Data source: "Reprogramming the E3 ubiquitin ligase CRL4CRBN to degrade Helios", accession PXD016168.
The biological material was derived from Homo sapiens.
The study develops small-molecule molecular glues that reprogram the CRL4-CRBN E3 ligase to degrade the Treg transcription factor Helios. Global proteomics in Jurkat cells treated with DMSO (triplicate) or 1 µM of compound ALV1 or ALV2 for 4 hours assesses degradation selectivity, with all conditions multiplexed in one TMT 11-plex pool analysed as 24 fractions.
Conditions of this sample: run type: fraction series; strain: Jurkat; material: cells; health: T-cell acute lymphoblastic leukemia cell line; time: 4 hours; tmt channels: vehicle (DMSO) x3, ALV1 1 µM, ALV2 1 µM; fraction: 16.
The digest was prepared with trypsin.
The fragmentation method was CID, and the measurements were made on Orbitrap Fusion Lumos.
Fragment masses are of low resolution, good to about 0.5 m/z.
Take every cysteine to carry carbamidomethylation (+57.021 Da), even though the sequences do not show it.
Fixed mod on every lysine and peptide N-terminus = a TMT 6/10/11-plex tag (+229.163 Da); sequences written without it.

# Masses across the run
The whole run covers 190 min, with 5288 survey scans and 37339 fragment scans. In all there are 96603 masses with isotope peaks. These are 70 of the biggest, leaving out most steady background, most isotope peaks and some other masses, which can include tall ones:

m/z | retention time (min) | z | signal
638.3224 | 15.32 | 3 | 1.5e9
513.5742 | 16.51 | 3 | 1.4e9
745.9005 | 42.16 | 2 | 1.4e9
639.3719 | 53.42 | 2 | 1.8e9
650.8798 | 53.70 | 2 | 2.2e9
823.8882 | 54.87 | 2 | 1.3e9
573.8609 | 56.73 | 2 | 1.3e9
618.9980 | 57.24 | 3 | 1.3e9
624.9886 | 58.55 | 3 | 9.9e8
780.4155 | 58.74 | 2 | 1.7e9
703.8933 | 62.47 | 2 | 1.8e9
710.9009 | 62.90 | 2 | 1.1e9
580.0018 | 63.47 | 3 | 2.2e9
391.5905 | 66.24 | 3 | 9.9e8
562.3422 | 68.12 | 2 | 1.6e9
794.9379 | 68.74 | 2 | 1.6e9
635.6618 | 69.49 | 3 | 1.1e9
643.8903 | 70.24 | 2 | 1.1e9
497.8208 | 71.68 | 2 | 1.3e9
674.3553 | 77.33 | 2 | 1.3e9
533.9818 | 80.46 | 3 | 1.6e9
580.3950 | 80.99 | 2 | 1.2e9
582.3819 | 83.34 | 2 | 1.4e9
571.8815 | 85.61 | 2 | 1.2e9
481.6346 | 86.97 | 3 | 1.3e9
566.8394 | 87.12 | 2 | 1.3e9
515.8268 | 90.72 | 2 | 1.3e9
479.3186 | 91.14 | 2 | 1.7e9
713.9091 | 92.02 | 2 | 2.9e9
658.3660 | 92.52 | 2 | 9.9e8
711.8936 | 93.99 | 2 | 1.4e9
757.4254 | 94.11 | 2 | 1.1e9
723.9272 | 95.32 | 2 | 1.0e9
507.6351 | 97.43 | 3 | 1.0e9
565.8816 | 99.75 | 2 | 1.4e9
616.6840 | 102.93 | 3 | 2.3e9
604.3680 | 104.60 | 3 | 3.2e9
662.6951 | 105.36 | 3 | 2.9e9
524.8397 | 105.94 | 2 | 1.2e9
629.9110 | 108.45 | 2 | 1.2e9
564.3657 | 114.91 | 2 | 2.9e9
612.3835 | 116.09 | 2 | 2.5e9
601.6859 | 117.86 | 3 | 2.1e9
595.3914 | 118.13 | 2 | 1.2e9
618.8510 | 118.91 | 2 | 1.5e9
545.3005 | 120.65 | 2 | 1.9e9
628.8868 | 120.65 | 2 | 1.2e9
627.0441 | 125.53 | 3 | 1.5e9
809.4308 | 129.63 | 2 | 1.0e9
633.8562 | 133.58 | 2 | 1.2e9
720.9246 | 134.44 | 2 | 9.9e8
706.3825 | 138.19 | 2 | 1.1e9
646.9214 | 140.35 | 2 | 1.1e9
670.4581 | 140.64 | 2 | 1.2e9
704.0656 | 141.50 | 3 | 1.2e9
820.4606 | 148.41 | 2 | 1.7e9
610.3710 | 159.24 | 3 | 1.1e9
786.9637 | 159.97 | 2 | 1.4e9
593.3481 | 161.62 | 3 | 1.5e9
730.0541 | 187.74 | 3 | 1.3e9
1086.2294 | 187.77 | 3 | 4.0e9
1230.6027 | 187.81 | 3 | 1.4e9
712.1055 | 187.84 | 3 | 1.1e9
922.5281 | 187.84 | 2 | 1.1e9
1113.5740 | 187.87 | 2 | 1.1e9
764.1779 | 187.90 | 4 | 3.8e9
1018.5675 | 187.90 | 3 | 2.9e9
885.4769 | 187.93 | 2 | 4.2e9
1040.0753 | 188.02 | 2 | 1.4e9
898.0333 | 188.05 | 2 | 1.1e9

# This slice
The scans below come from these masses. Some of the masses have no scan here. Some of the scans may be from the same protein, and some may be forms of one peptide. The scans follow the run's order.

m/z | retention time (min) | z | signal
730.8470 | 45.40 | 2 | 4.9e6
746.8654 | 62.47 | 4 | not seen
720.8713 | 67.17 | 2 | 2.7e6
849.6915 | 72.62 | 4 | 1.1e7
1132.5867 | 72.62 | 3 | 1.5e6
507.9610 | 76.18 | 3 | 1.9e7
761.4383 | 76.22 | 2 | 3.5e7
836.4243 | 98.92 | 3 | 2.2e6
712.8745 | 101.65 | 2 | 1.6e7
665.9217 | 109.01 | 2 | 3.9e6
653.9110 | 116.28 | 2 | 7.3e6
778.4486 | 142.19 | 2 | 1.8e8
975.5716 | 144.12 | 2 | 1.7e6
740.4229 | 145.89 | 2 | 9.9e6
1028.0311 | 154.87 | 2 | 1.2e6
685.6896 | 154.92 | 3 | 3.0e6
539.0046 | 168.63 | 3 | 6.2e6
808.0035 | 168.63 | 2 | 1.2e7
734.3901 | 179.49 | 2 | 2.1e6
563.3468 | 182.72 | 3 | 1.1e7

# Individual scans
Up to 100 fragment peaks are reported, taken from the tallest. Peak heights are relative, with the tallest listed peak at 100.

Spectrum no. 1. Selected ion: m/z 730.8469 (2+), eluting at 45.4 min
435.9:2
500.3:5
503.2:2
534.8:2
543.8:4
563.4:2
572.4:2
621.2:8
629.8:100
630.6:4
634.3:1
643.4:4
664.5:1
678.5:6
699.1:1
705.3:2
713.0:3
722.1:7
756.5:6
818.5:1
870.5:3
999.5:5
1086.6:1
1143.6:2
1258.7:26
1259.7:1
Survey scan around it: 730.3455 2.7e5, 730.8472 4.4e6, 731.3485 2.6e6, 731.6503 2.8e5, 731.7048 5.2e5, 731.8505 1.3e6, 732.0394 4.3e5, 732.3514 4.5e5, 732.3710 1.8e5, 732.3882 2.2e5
Candidate: EFHLNESGDPS 99%
Protein: Protein SET (SET, Q01105) (or a close relative)
Ions assigned: 643.4 b3, 756.5 b4, 870.5 b5, 435.9 b5++, 999.5 b6, 500.3 b6++, 1086.6 b7, 543.8 b7++, 1143.6 b8, 1258.7 b9, 629.8 b9++, 678.5 b10++, 621.2 b9-H2O++, 722.1 p-H2O++, 1259.7 b9 isotope

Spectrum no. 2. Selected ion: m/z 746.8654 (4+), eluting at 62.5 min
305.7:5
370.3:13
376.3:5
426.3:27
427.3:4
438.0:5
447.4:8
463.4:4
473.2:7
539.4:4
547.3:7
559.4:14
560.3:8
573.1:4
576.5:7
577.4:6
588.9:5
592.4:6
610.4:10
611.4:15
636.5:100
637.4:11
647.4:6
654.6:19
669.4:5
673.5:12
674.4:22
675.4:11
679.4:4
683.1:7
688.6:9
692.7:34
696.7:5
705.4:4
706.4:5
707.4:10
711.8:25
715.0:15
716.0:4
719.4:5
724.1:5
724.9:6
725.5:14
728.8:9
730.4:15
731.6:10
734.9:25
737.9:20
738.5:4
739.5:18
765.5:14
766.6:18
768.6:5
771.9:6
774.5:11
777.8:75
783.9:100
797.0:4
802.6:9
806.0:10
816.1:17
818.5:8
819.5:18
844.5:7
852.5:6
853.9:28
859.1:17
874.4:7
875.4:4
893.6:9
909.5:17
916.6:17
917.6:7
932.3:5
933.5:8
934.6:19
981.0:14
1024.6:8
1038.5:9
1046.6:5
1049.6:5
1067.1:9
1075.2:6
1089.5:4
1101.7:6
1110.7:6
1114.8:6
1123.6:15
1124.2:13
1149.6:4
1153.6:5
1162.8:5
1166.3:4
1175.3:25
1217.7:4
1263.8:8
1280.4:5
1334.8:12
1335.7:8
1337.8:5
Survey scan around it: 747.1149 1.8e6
Candidate: GGEHEPPSRPCGLLDEDGSEPLPGPR 99%
Protein: ATP-dependent DNA helicase Q5 (RECQL5, O94762)
Ions assigned: 426.3 y4, 539.4 y5, 636.5 y6, 765.5 y7, 852.5 y8, 909.5 y9, 1024.6 y10, 1153.6 y11, 1075.2 y20++, 1123.6 y21++, 473.2 b3, 610.4 b4, 305.7 b4++, 739.5 b5, 370.3 b5++, 933.5 b7, 588.9 b9++, 802.6 b13++, 859.1 b14++, 916.6 b15++, 981.0 b16++, 1038.5 b17++, 692.7 b17+++, 1067.1 b18++, 1110.7 b19++, 1175.3 b20++, 783.9 b20+++, 592.4 b4-H2O, 818.5 b6-H2O, 777.8 b20-H2O+++, 427.3 y4 isotope

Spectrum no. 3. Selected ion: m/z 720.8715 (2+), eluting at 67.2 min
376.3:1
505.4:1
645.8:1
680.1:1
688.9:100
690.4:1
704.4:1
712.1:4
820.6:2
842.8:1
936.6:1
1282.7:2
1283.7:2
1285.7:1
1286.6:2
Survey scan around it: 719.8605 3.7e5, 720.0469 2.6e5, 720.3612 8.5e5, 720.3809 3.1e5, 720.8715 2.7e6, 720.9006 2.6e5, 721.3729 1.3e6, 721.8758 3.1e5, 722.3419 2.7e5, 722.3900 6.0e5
Candidate: DM[+15.9949]ELSFAVQR 60%; alternatively anything else 40%
Protein: E3 ubiquitin-protein ligase makorin-3 (MKRN3, Q13064) (or a close relative), if the peptide is right
Ions assigned: 712.1 p-H2O++

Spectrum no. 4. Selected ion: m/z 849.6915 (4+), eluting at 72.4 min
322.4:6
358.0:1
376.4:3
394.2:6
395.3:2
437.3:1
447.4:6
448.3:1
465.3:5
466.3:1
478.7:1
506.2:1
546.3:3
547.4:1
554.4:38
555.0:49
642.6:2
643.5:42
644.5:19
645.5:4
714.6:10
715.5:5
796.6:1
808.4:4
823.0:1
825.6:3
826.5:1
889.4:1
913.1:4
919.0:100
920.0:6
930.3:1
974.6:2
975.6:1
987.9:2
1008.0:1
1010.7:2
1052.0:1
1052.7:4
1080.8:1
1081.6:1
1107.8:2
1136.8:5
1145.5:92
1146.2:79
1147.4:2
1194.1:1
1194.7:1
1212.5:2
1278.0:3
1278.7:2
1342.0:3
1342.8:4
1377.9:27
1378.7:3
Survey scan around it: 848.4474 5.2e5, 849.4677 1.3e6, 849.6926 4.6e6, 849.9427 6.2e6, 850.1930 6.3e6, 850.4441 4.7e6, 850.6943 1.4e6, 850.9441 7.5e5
Candidate: LASAEDSAPADKDEDEGEPPAQAPVAK 99%
Protein: Isoform 2 of Coiled-coil and C2 domain-containing protein 1B (CC2D1B, Q5T0F9-2)
Ions assigned: 376.4 y1, 447.4 y2, 546.3 y3, 643.5 y4, 322.4 y4++, 714.6 y5, 1107.8 y9, 1145.5 b18++, 554.4 b4-H2O or y9++, 448.3 y2 isotope, 547.4 y3 isotope, 644.5 y4 isotope, 715.5 y5 isotope

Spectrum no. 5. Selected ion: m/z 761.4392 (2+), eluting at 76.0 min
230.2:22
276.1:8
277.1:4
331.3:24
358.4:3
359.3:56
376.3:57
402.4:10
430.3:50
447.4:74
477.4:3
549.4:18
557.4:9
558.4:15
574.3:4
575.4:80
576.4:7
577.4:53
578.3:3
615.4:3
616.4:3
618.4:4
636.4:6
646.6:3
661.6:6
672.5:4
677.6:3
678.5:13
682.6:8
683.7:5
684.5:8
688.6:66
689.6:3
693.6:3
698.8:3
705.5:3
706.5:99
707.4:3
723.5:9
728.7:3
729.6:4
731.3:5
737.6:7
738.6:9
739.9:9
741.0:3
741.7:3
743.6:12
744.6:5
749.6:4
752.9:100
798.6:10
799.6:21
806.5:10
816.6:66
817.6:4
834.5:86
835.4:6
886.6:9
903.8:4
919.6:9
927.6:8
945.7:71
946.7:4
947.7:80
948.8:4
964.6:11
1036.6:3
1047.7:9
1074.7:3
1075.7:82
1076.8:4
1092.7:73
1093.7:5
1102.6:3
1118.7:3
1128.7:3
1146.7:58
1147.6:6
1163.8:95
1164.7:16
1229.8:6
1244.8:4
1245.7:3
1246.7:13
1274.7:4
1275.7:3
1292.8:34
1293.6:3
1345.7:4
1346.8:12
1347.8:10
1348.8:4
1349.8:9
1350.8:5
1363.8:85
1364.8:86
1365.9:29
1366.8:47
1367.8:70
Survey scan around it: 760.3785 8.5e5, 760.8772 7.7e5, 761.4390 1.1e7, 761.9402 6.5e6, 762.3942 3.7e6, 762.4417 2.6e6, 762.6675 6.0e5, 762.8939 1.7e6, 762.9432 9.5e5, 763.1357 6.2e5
Candidate: EAFEQLQAK 99%
Protein: Outer kinetochore KNL1 complex subunit ZWINT (ZWINT, O95229)
Ions assigned: 376.3 y1, 447.4 y2, 575.4 y3, 688.6 y4, 816.6 y5, 945.7 y6, 1092.7 y7, 1163.8 y8, 359.3 b1, 430.3 b2, 577.4 b3, 706.5 b4, 834.5 b5, 947.7 b6, 1075.7 b7, 1146.7 b8, 358.4 y1-H2O, 557.4 y3-H2O, 558.4 y3-NH3, 798.6 y5-H2O, 799.6 y5-NH3, 927.6 y6-H2O, 1074.7 y7-H2O, 1128.7 b8-H2O, 331.3 a1, 402.4 a2, 549.4 a3, 678.5 a4, 919.6 a6, 1047.7 a7, 1118.7 a8, 752.9 p-H2O++, 576.4 y3 isotope, 578.3 b3 isotope, 689.6 y4 isotope, 707.4 b4 isotope, 835.4 b5 isotope, 946.7 y6 isotope, 948.8 b6 isotope, 1076.8 b7 isotope, 1093.7 y7 isotope, 1147.6 b8 isotope, 1164.7 y8 isotope

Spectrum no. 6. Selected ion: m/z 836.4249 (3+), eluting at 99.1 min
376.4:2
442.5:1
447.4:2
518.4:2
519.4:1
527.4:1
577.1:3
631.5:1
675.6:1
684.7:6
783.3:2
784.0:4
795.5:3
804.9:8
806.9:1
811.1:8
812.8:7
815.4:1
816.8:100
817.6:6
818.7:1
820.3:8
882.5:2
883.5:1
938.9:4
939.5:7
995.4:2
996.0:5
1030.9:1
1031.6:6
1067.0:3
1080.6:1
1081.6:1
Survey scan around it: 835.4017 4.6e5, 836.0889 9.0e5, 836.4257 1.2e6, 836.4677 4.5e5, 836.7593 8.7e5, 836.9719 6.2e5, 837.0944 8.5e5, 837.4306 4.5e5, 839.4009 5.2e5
Candidate: unknown

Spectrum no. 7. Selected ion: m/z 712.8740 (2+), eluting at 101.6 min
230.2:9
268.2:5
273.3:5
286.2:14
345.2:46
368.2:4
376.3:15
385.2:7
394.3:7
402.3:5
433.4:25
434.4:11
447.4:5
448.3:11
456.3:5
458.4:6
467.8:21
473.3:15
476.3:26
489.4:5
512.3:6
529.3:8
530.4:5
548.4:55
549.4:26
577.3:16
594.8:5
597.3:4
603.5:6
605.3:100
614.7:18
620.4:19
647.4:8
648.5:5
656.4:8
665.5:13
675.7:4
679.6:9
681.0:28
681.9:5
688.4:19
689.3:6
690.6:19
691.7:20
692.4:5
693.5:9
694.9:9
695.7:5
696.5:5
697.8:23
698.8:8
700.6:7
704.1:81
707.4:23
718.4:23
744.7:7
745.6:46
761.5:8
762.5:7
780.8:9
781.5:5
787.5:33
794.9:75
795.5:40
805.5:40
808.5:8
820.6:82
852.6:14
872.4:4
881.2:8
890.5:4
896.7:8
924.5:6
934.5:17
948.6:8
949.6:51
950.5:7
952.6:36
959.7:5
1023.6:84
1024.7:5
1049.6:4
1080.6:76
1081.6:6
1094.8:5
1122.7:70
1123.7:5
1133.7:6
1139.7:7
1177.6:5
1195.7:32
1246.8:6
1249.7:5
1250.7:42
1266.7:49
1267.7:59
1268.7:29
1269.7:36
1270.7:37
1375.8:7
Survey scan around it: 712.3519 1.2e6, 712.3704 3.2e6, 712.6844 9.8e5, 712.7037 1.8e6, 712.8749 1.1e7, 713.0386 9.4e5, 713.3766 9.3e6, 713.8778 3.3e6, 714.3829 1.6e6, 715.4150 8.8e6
Candidate: DMELSFAVQR 99%
Protein: E3 ubiquitin-protein ligase makorin-3 (MKRN3, Q13064) (or a close relative)
Ions assigned: 402.3 y3, 473.3 y4, 620.4 y5, 707.4 y6, 820.6 y7, 949.6 y8, 1080.6 y9, 345.2 b1, 476.3 b2, 605.3 b3, 718.4 b4, 805.5 b5, 952.6 b6, 1023.6 b7, 1122.7 b8, 1250.7 b9, 286.2 y2-NH3, 385.2 y3-NH3, 456.3 y4-NH3, 603.5 y5-NH3, 458.4 b2-H2O, 787.5 b5-H2O, 934.5 b6-H2O, 448.3 a2, 577.3 a3, 924.5 a6, 704.1 p-H2O++, 950.5 y8 isotope, 1024.7 b7 isotope, 1081.6 y9 isotope, 1123.7 b8 isotope

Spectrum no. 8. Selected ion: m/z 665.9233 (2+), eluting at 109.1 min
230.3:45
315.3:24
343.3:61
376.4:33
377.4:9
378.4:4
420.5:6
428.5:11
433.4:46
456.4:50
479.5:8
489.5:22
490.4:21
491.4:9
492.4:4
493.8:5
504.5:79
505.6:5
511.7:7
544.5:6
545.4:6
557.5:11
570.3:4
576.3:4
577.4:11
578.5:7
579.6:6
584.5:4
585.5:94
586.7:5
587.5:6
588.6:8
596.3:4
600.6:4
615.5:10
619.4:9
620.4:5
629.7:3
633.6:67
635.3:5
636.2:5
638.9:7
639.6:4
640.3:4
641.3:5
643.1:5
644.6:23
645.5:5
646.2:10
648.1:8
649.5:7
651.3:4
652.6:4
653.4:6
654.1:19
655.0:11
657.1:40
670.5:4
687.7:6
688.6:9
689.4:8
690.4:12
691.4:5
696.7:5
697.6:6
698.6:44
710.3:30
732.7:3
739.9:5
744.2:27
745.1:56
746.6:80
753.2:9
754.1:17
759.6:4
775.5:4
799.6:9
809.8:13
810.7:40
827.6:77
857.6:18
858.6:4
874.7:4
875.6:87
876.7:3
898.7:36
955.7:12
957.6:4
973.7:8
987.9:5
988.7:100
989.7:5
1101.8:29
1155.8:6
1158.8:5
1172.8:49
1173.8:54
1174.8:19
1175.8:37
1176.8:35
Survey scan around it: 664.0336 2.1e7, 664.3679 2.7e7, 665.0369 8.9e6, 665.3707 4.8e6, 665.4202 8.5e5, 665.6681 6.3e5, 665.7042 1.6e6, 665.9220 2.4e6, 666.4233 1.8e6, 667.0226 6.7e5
Candidate: IIELEQK 85%; alternatively anything else 15%
Protein: Cytospin-B (SPECC1, Q5M775)
Ions assigned: 376.4 y1, 504.5 y2, 633.6 y3, 746.6 y4, 875.6 y5, 988.7 y6, 343.3 b1, 456.4 b2, 585.5 b3, 698.6 b4, 827.6 b5, 955.7 b6, 615.5 y3-H2O, 857.6 y5-H2O, 315.3 a1, 428.5 a2, 557.5 a3, 670.5 a4, 799.6 a5, 657.1 p-H2O++, 377.4 y1 isotope, 505.6 y2 isotope, 586.7 b3 isotope, 876.7 y5 isotope, 989.7 y6 isotope

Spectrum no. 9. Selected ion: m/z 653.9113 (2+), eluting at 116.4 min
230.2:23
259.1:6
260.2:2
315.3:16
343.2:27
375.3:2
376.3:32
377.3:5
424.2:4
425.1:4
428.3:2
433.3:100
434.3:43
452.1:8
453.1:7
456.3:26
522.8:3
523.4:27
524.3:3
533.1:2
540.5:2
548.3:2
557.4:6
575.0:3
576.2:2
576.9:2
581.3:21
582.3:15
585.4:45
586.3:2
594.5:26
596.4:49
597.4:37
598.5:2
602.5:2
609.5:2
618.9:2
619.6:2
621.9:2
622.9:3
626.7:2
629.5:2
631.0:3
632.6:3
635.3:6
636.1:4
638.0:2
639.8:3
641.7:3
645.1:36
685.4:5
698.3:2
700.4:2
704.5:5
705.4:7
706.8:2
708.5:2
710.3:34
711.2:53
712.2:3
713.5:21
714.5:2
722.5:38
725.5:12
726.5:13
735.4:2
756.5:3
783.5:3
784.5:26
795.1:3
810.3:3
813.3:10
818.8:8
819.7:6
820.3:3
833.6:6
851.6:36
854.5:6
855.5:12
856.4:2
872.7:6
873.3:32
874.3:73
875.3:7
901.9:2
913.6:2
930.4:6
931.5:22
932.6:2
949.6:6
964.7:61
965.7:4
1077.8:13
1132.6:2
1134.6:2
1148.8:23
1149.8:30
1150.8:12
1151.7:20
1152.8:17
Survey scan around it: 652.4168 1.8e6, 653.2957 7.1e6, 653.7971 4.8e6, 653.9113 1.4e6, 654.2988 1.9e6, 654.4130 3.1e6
Candidate: ILEQAFK 99%
Protein: Proline and serine-rich protein 1 (PROSER1, Q86XN7)
Ions assigned: 376.3 y1, 523.4 y2, 594.5 y3, 722.5 y4, 851.6 y5, 964.7 y6, 343.2 b1, 456.3 b2, 585.4 b3, 713.5 b4, 784.5 b5, 931.5 b6, 704.5 y4-H2O, 705.4 y4-NH3, 913.6 b6-H2O, 315.3 a1, 428.3 a2, 557.4 a3, 756.5 a5, 645.1 p-H2O++, 377.3 y1 isotope, 524.3 y2 isotope, 586.3 b3 isotope, 714.5 b4 isotope, 932.6 b6 isotope, 965.7 y6 isotope

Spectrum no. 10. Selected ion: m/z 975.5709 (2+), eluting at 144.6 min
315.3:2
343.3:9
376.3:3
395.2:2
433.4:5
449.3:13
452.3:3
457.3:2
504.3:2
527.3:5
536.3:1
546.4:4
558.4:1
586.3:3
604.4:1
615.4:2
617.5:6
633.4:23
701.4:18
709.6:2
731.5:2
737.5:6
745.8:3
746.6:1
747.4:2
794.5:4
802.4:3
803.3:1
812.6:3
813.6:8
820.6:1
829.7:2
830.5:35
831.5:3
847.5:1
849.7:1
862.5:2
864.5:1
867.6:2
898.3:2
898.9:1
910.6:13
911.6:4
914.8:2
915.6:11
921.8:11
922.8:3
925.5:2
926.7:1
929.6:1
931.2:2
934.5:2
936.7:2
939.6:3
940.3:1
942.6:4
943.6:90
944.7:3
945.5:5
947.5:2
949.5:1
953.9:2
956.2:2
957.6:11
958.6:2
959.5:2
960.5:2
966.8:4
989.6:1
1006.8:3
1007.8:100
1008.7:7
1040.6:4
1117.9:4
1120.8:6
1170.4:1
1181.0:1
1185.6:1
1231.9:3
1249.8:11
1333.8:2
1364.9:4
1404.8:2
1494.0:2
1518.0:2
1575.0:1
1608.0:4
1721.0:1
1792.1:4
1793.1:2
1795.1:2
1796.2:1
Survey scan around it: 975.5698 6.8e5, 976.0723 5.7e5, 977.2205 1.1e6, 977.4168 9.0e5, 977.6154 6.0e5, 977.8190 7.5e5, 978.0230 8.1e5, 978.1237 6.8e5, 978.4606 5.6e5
Candidate: INEDEIPPPVALGK 99%
Protein: Isoform 2 of Coiled-coil and C2 domain-containing protein 1B (CC2D1B, Q5T0F9-2) (or a close relative)
Ions assigned: 376.3 y1, 433.4 y2, 546.4 y3, 617.5 y4, 813.6 y6, 910.6 y7, 1007.8 y8, 1120.8 y9, 1249.8 y10, 1364.9 y11, 1608.0 y13, 343.3 b1, 586.3 b3, 701.4 b4, 830.5 b5, 943.6 b6, 1040.6 b7, 1333.8 b10, 1404.8 b11, 1231.9 y10-H2O, 802.4 a5, 915.6 a6, 966.8 p-H2O++, 831.5 b5 isotope, 911.6 y7 isotope, 944.7 b6 isotope, 1008.7 y8 isotope

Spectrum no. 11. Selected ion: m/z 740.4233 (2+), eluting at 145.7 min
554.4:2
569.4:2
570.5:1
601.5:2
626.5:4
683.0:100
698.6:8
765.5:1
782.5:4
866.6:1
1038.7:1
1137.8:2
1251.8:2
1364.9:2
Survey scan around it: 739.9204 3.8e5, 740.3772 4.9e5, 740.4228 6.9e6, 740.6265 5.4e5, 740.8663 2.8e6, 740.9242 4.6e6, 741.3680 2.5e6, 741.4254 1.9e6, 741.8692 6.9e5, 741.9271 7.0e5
Candidate: AVGLQPAGDVNLP 90%
Protein: Outer kinetochore KNL1 complex subunit ZWINT (ZWINT, O95229)
Ions assigned: 782.5 y8, 698.6 b5, 866.6 b7, 1038.7 b9, 1137.8 b10, 569.4 b10++, 1251.8 b11, 626.5 b11++, 1364.9 b12, 765.5 y8-NH3

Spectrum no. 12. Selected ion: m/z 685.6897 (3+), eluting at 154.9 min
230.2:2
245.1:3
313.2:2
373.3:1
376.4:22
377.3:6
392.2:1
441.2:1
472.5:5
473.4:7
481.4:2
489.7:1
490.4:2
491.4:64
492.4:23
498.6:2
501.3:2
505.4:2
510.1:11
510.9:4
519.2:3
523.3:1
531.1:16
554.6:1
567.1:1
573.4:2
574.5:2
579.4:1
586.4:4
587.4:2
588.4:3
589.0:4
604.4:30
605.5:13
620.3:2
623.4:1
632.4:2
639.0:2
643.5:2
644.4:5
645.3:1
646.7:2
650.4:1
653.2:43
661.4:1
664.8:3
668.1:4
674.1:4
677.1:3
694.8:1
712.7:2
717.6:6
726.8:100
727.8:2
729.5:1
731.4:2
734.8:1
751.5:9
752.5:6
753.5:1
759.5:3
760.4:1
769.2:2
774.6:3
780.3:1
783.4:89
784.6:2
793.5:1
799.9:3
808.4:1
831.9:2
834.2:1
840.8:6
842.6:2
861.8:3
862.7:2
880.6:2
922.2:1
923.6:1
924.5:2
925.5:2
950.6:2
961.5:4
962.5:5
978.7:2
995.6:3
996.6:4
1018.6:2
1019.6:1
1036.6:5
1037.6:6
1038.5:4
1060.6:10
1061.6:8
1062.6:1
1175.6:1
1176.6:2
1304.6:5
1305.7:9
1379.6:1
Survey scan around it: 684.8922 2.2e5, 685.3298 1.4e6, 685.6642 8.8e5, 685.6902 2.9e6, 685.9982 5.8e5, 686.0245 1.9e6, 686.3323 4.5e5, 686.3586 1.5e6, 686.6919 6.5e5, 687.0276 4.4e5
Candidate: ELTADSDVDEFLDK 99%
Protein: Carbohydrate sulfotransferase 12 (CHST12, Q9NRB3)
Ions assigned: 376.4 y1, 491.4 y2, 604.4 y3, 751.5 y4, 880.6 y5, 995.6 y6, 573.4 b3, 644.4 b4, 759.5 b5, 961.5 b7, 481.4 b7++, 1060.6 b8, 531.1 b8++, 588.4 b9++, 1304.6 b10, 653.2 b10++, 726.8 b11++, 783.4 b12++, 473.4 y2-H2O, 586.4 y3-H2O, 377.3 y1 isotope, 492.4 y2 isotope, 587.4 y3-H2O isotope, 645.3 b4 isotope, 760.4 b5 isotope, 1061.6 b8 isotope

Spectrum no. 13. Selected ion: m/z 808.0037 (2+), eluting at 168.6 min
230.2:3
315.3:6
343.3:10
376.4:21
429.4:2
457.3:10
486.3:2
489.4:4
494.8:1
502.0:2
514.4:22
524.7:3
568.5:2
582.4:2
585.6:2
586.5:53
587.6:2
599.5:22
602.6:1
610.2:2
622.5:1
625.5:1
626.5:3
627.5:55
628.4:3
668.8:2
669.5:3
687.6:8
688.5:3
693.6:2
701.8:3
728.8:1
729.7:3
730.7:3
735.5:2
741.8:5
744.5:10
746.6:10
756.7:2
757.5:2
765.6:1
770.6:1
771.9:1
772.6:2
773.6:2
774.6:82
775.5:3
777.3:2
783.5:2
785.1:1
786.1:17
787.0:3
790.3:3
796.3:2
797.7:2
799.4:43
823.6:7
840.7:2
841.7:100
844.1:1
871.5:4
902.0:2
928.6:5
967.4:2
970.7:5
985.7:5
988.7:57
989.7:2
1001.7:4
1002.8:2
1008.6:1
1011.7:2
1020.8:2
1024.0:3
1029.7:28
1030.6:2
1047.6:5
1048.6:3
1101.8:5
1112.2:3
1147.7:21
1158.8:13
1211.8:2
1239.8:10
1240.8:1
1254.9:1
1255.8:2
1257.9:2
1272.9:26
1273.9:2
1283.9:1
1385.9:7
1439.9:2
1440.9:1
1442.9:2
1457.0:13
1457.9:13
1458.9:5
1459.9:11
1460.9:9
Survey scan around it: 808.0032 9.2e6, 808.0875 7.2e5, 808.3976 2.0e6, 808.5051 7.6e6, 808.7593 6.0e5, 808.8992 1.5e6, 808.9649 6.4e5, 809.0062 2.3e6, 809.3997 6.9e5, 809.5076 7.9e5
Candidate: INGIFPGTPLK 99%
Protein: Proline and serine-rich protein 1 (PROSER1, Q86XN7)
Ions assigned: 376.4 y1, 489.4 y2, 586.5 y3, 687.6 y4, 744.5 y5, 841.7 y6, 988.7 y7, 1101.8 y8, 1158.8 y9, 1272.9 y10, 343.3 b1, 457.3 b2, 514.4 b3, 627.5 b4, 774.6 b5, 871.5 b6, 928.6 b7, 1029.7 b8, 1239.8 b10, 669.5 y4-H2O, 823.6 y6-H2O, 970.7 y7-H2O, 1255.8 y10-NH3, 757.5 b5-NH3, 1011.7 b8-H2O, 315.3 a1, 599.5 a4, 746.6 a5, 1001.7 a8, 799.4 p-H2O++, 587.6 y3 isotope, 628.4 b4 isotope, 688.5 y4 isotope, 775.5 b5 isotope, 989.7 y7 isotope, 1030.6 b8 isotope, 1240.8 b10 isotope, 1273.9 y10 isotope

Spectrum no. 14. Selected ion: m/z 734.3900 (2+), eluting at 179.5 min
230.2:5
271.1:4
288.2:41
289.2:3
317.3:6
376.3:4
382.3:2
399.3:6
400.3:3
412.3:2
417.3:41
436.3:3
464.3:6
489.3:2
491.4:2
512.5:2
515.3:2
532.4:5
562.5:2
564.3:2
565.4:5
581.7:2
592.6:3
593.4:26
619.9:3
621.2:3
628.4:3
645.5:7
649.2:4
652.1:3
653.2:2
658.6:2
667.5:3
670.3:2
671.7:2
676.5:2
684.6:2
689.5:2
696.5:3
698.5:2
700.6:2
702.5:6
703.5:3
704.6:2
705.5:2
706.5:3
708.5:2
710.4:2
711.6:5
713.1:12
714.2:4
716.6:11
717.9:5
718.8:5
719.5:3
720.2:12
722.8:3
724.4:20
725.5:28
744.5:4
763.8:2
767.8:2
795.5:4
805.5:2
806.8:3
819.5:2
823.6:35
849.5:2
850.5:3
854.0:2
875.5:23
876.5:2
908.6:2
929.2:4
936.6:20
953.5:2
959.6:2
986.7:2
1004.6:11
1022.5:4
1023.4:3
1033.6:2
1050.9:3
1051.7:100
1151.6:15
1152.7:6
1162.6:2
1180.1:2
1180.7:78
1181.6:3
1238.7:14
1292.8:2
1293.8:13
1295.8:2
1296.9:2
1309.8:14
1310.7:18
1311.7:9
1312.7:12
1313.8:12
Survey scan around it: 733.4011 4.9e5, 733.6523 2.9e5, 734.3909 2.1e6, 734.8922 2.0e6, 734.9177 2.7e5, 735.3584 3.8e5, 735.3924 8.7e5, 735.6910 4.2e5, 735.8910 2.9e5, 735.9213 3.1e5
Candidate: SFEMVLDEIR 99%
Protein: Proline and serine-rich protein 1 (PROSER1, Q86XN7)
Ions assigned: 288.2 y2, 417.3 y3, 532.4 y4, 645.5 y5, 744.5 y6, 875.5 y7, 1004.6 y8, 1151.6 y9, 317.3 b1, 464.3 b2, 593.4 b3, 724.4 b4, 823.6 b5, 936.6 b6, 1051.7 b7, 1180.7 b8, 1293.8 b9, 399.3 y3-H2O, 515.3 y4-NH3, 706.5 b4-H2O, 1033.6 b7-H2O, 1162.6 b8-H2O, 436.3 a2, 565.4 a3, 696.5 a4, 795.5 a5, 725.5 p-H2O++, 876.5 y7 isotope, 1181.6 b8 isotope

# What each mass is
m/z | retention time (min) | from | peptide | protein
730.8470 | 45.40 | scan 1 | EFHLNESGDPS | SET (or a close relative)
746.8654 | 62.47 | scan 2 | GGEHEPPSRPCGLLDEDGSEPLPGPR | RECQL5
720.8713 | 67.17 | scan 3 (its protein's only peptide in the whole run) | DM[+15.9949]ELSFAVQR (uncertain) | MKRN3 (or a close relative), if the peptide is right (rests on one peptide)
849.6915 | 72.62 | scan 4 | LASAEDSAPADKDEDEGEPPAQAPVAK | CC2D1B
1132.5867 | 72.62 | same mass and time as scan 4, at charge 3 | LASAEDSAPADKDEDEGEPPAQAPVAK | CC2D1B
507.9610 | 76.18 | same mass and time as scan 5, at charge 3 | EAFEQLQAK | ZWINT
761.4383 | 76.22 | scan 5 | EAFEQLQAK | ZWINT
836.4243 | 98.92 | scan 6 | no label | -
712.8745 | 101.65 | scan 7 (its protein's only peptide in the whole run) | DMELSFAVQR | MKRN3 (or a close relative) (rests on one peptide)
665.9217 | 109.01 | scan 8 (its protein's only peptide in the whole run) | IIELEQK | SPECC1 (rests on one peptide)
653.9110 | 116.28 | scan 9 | ILEQAFK | PROSER1
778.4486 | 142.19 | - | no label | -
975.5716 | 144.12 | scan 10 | INEDEIPPPVALGK | CC2D1B (or a close relative)
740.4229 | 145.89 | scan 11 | AVGLQPAGDVNLP | ZWINT
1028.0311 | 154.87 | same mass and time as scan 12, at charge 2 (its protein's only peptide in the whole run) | ELTADSDVDEFLDK | CHST12 (rests on one peptide)
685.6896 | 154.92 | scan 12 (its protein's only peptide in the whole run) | ELTADSDVDEFLDK | CHST12 (rests on one peptide)
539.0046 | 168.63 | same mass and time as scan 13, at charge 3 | INGIFPGTPLK | PROSER1
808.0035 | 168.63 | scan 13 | INGIFPGTPLK | PROSER1
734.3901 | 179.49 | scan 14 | SFEMVLDEIR | PROSER1
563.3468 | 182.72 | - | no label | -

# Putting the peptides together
- Scans 4 and 10: 2 peptides of Isoform 2 of Coiled-coil and C2 domain-containing protein 1B (CC2D1B, Q5T0F9-2). These scans cover residues 216-229 and 472-498 of its 852 residues. 1 of the peptides could also come from a close relative.
- Scans 5 and 11: 2 peptides of Outer kinetochore KNL1 complex subunit ZWINT (ZWINT, O95229). These scans cover residues 133-141 and 265-277 of its 277 residues.
- Scans 9, 13 and 14: 3 peptides of Proline and serine-rich protein 1 (PROSER1, Q86XN7). These scans cover residues 5-14, 120-126 and 155-165 of its 944 residues.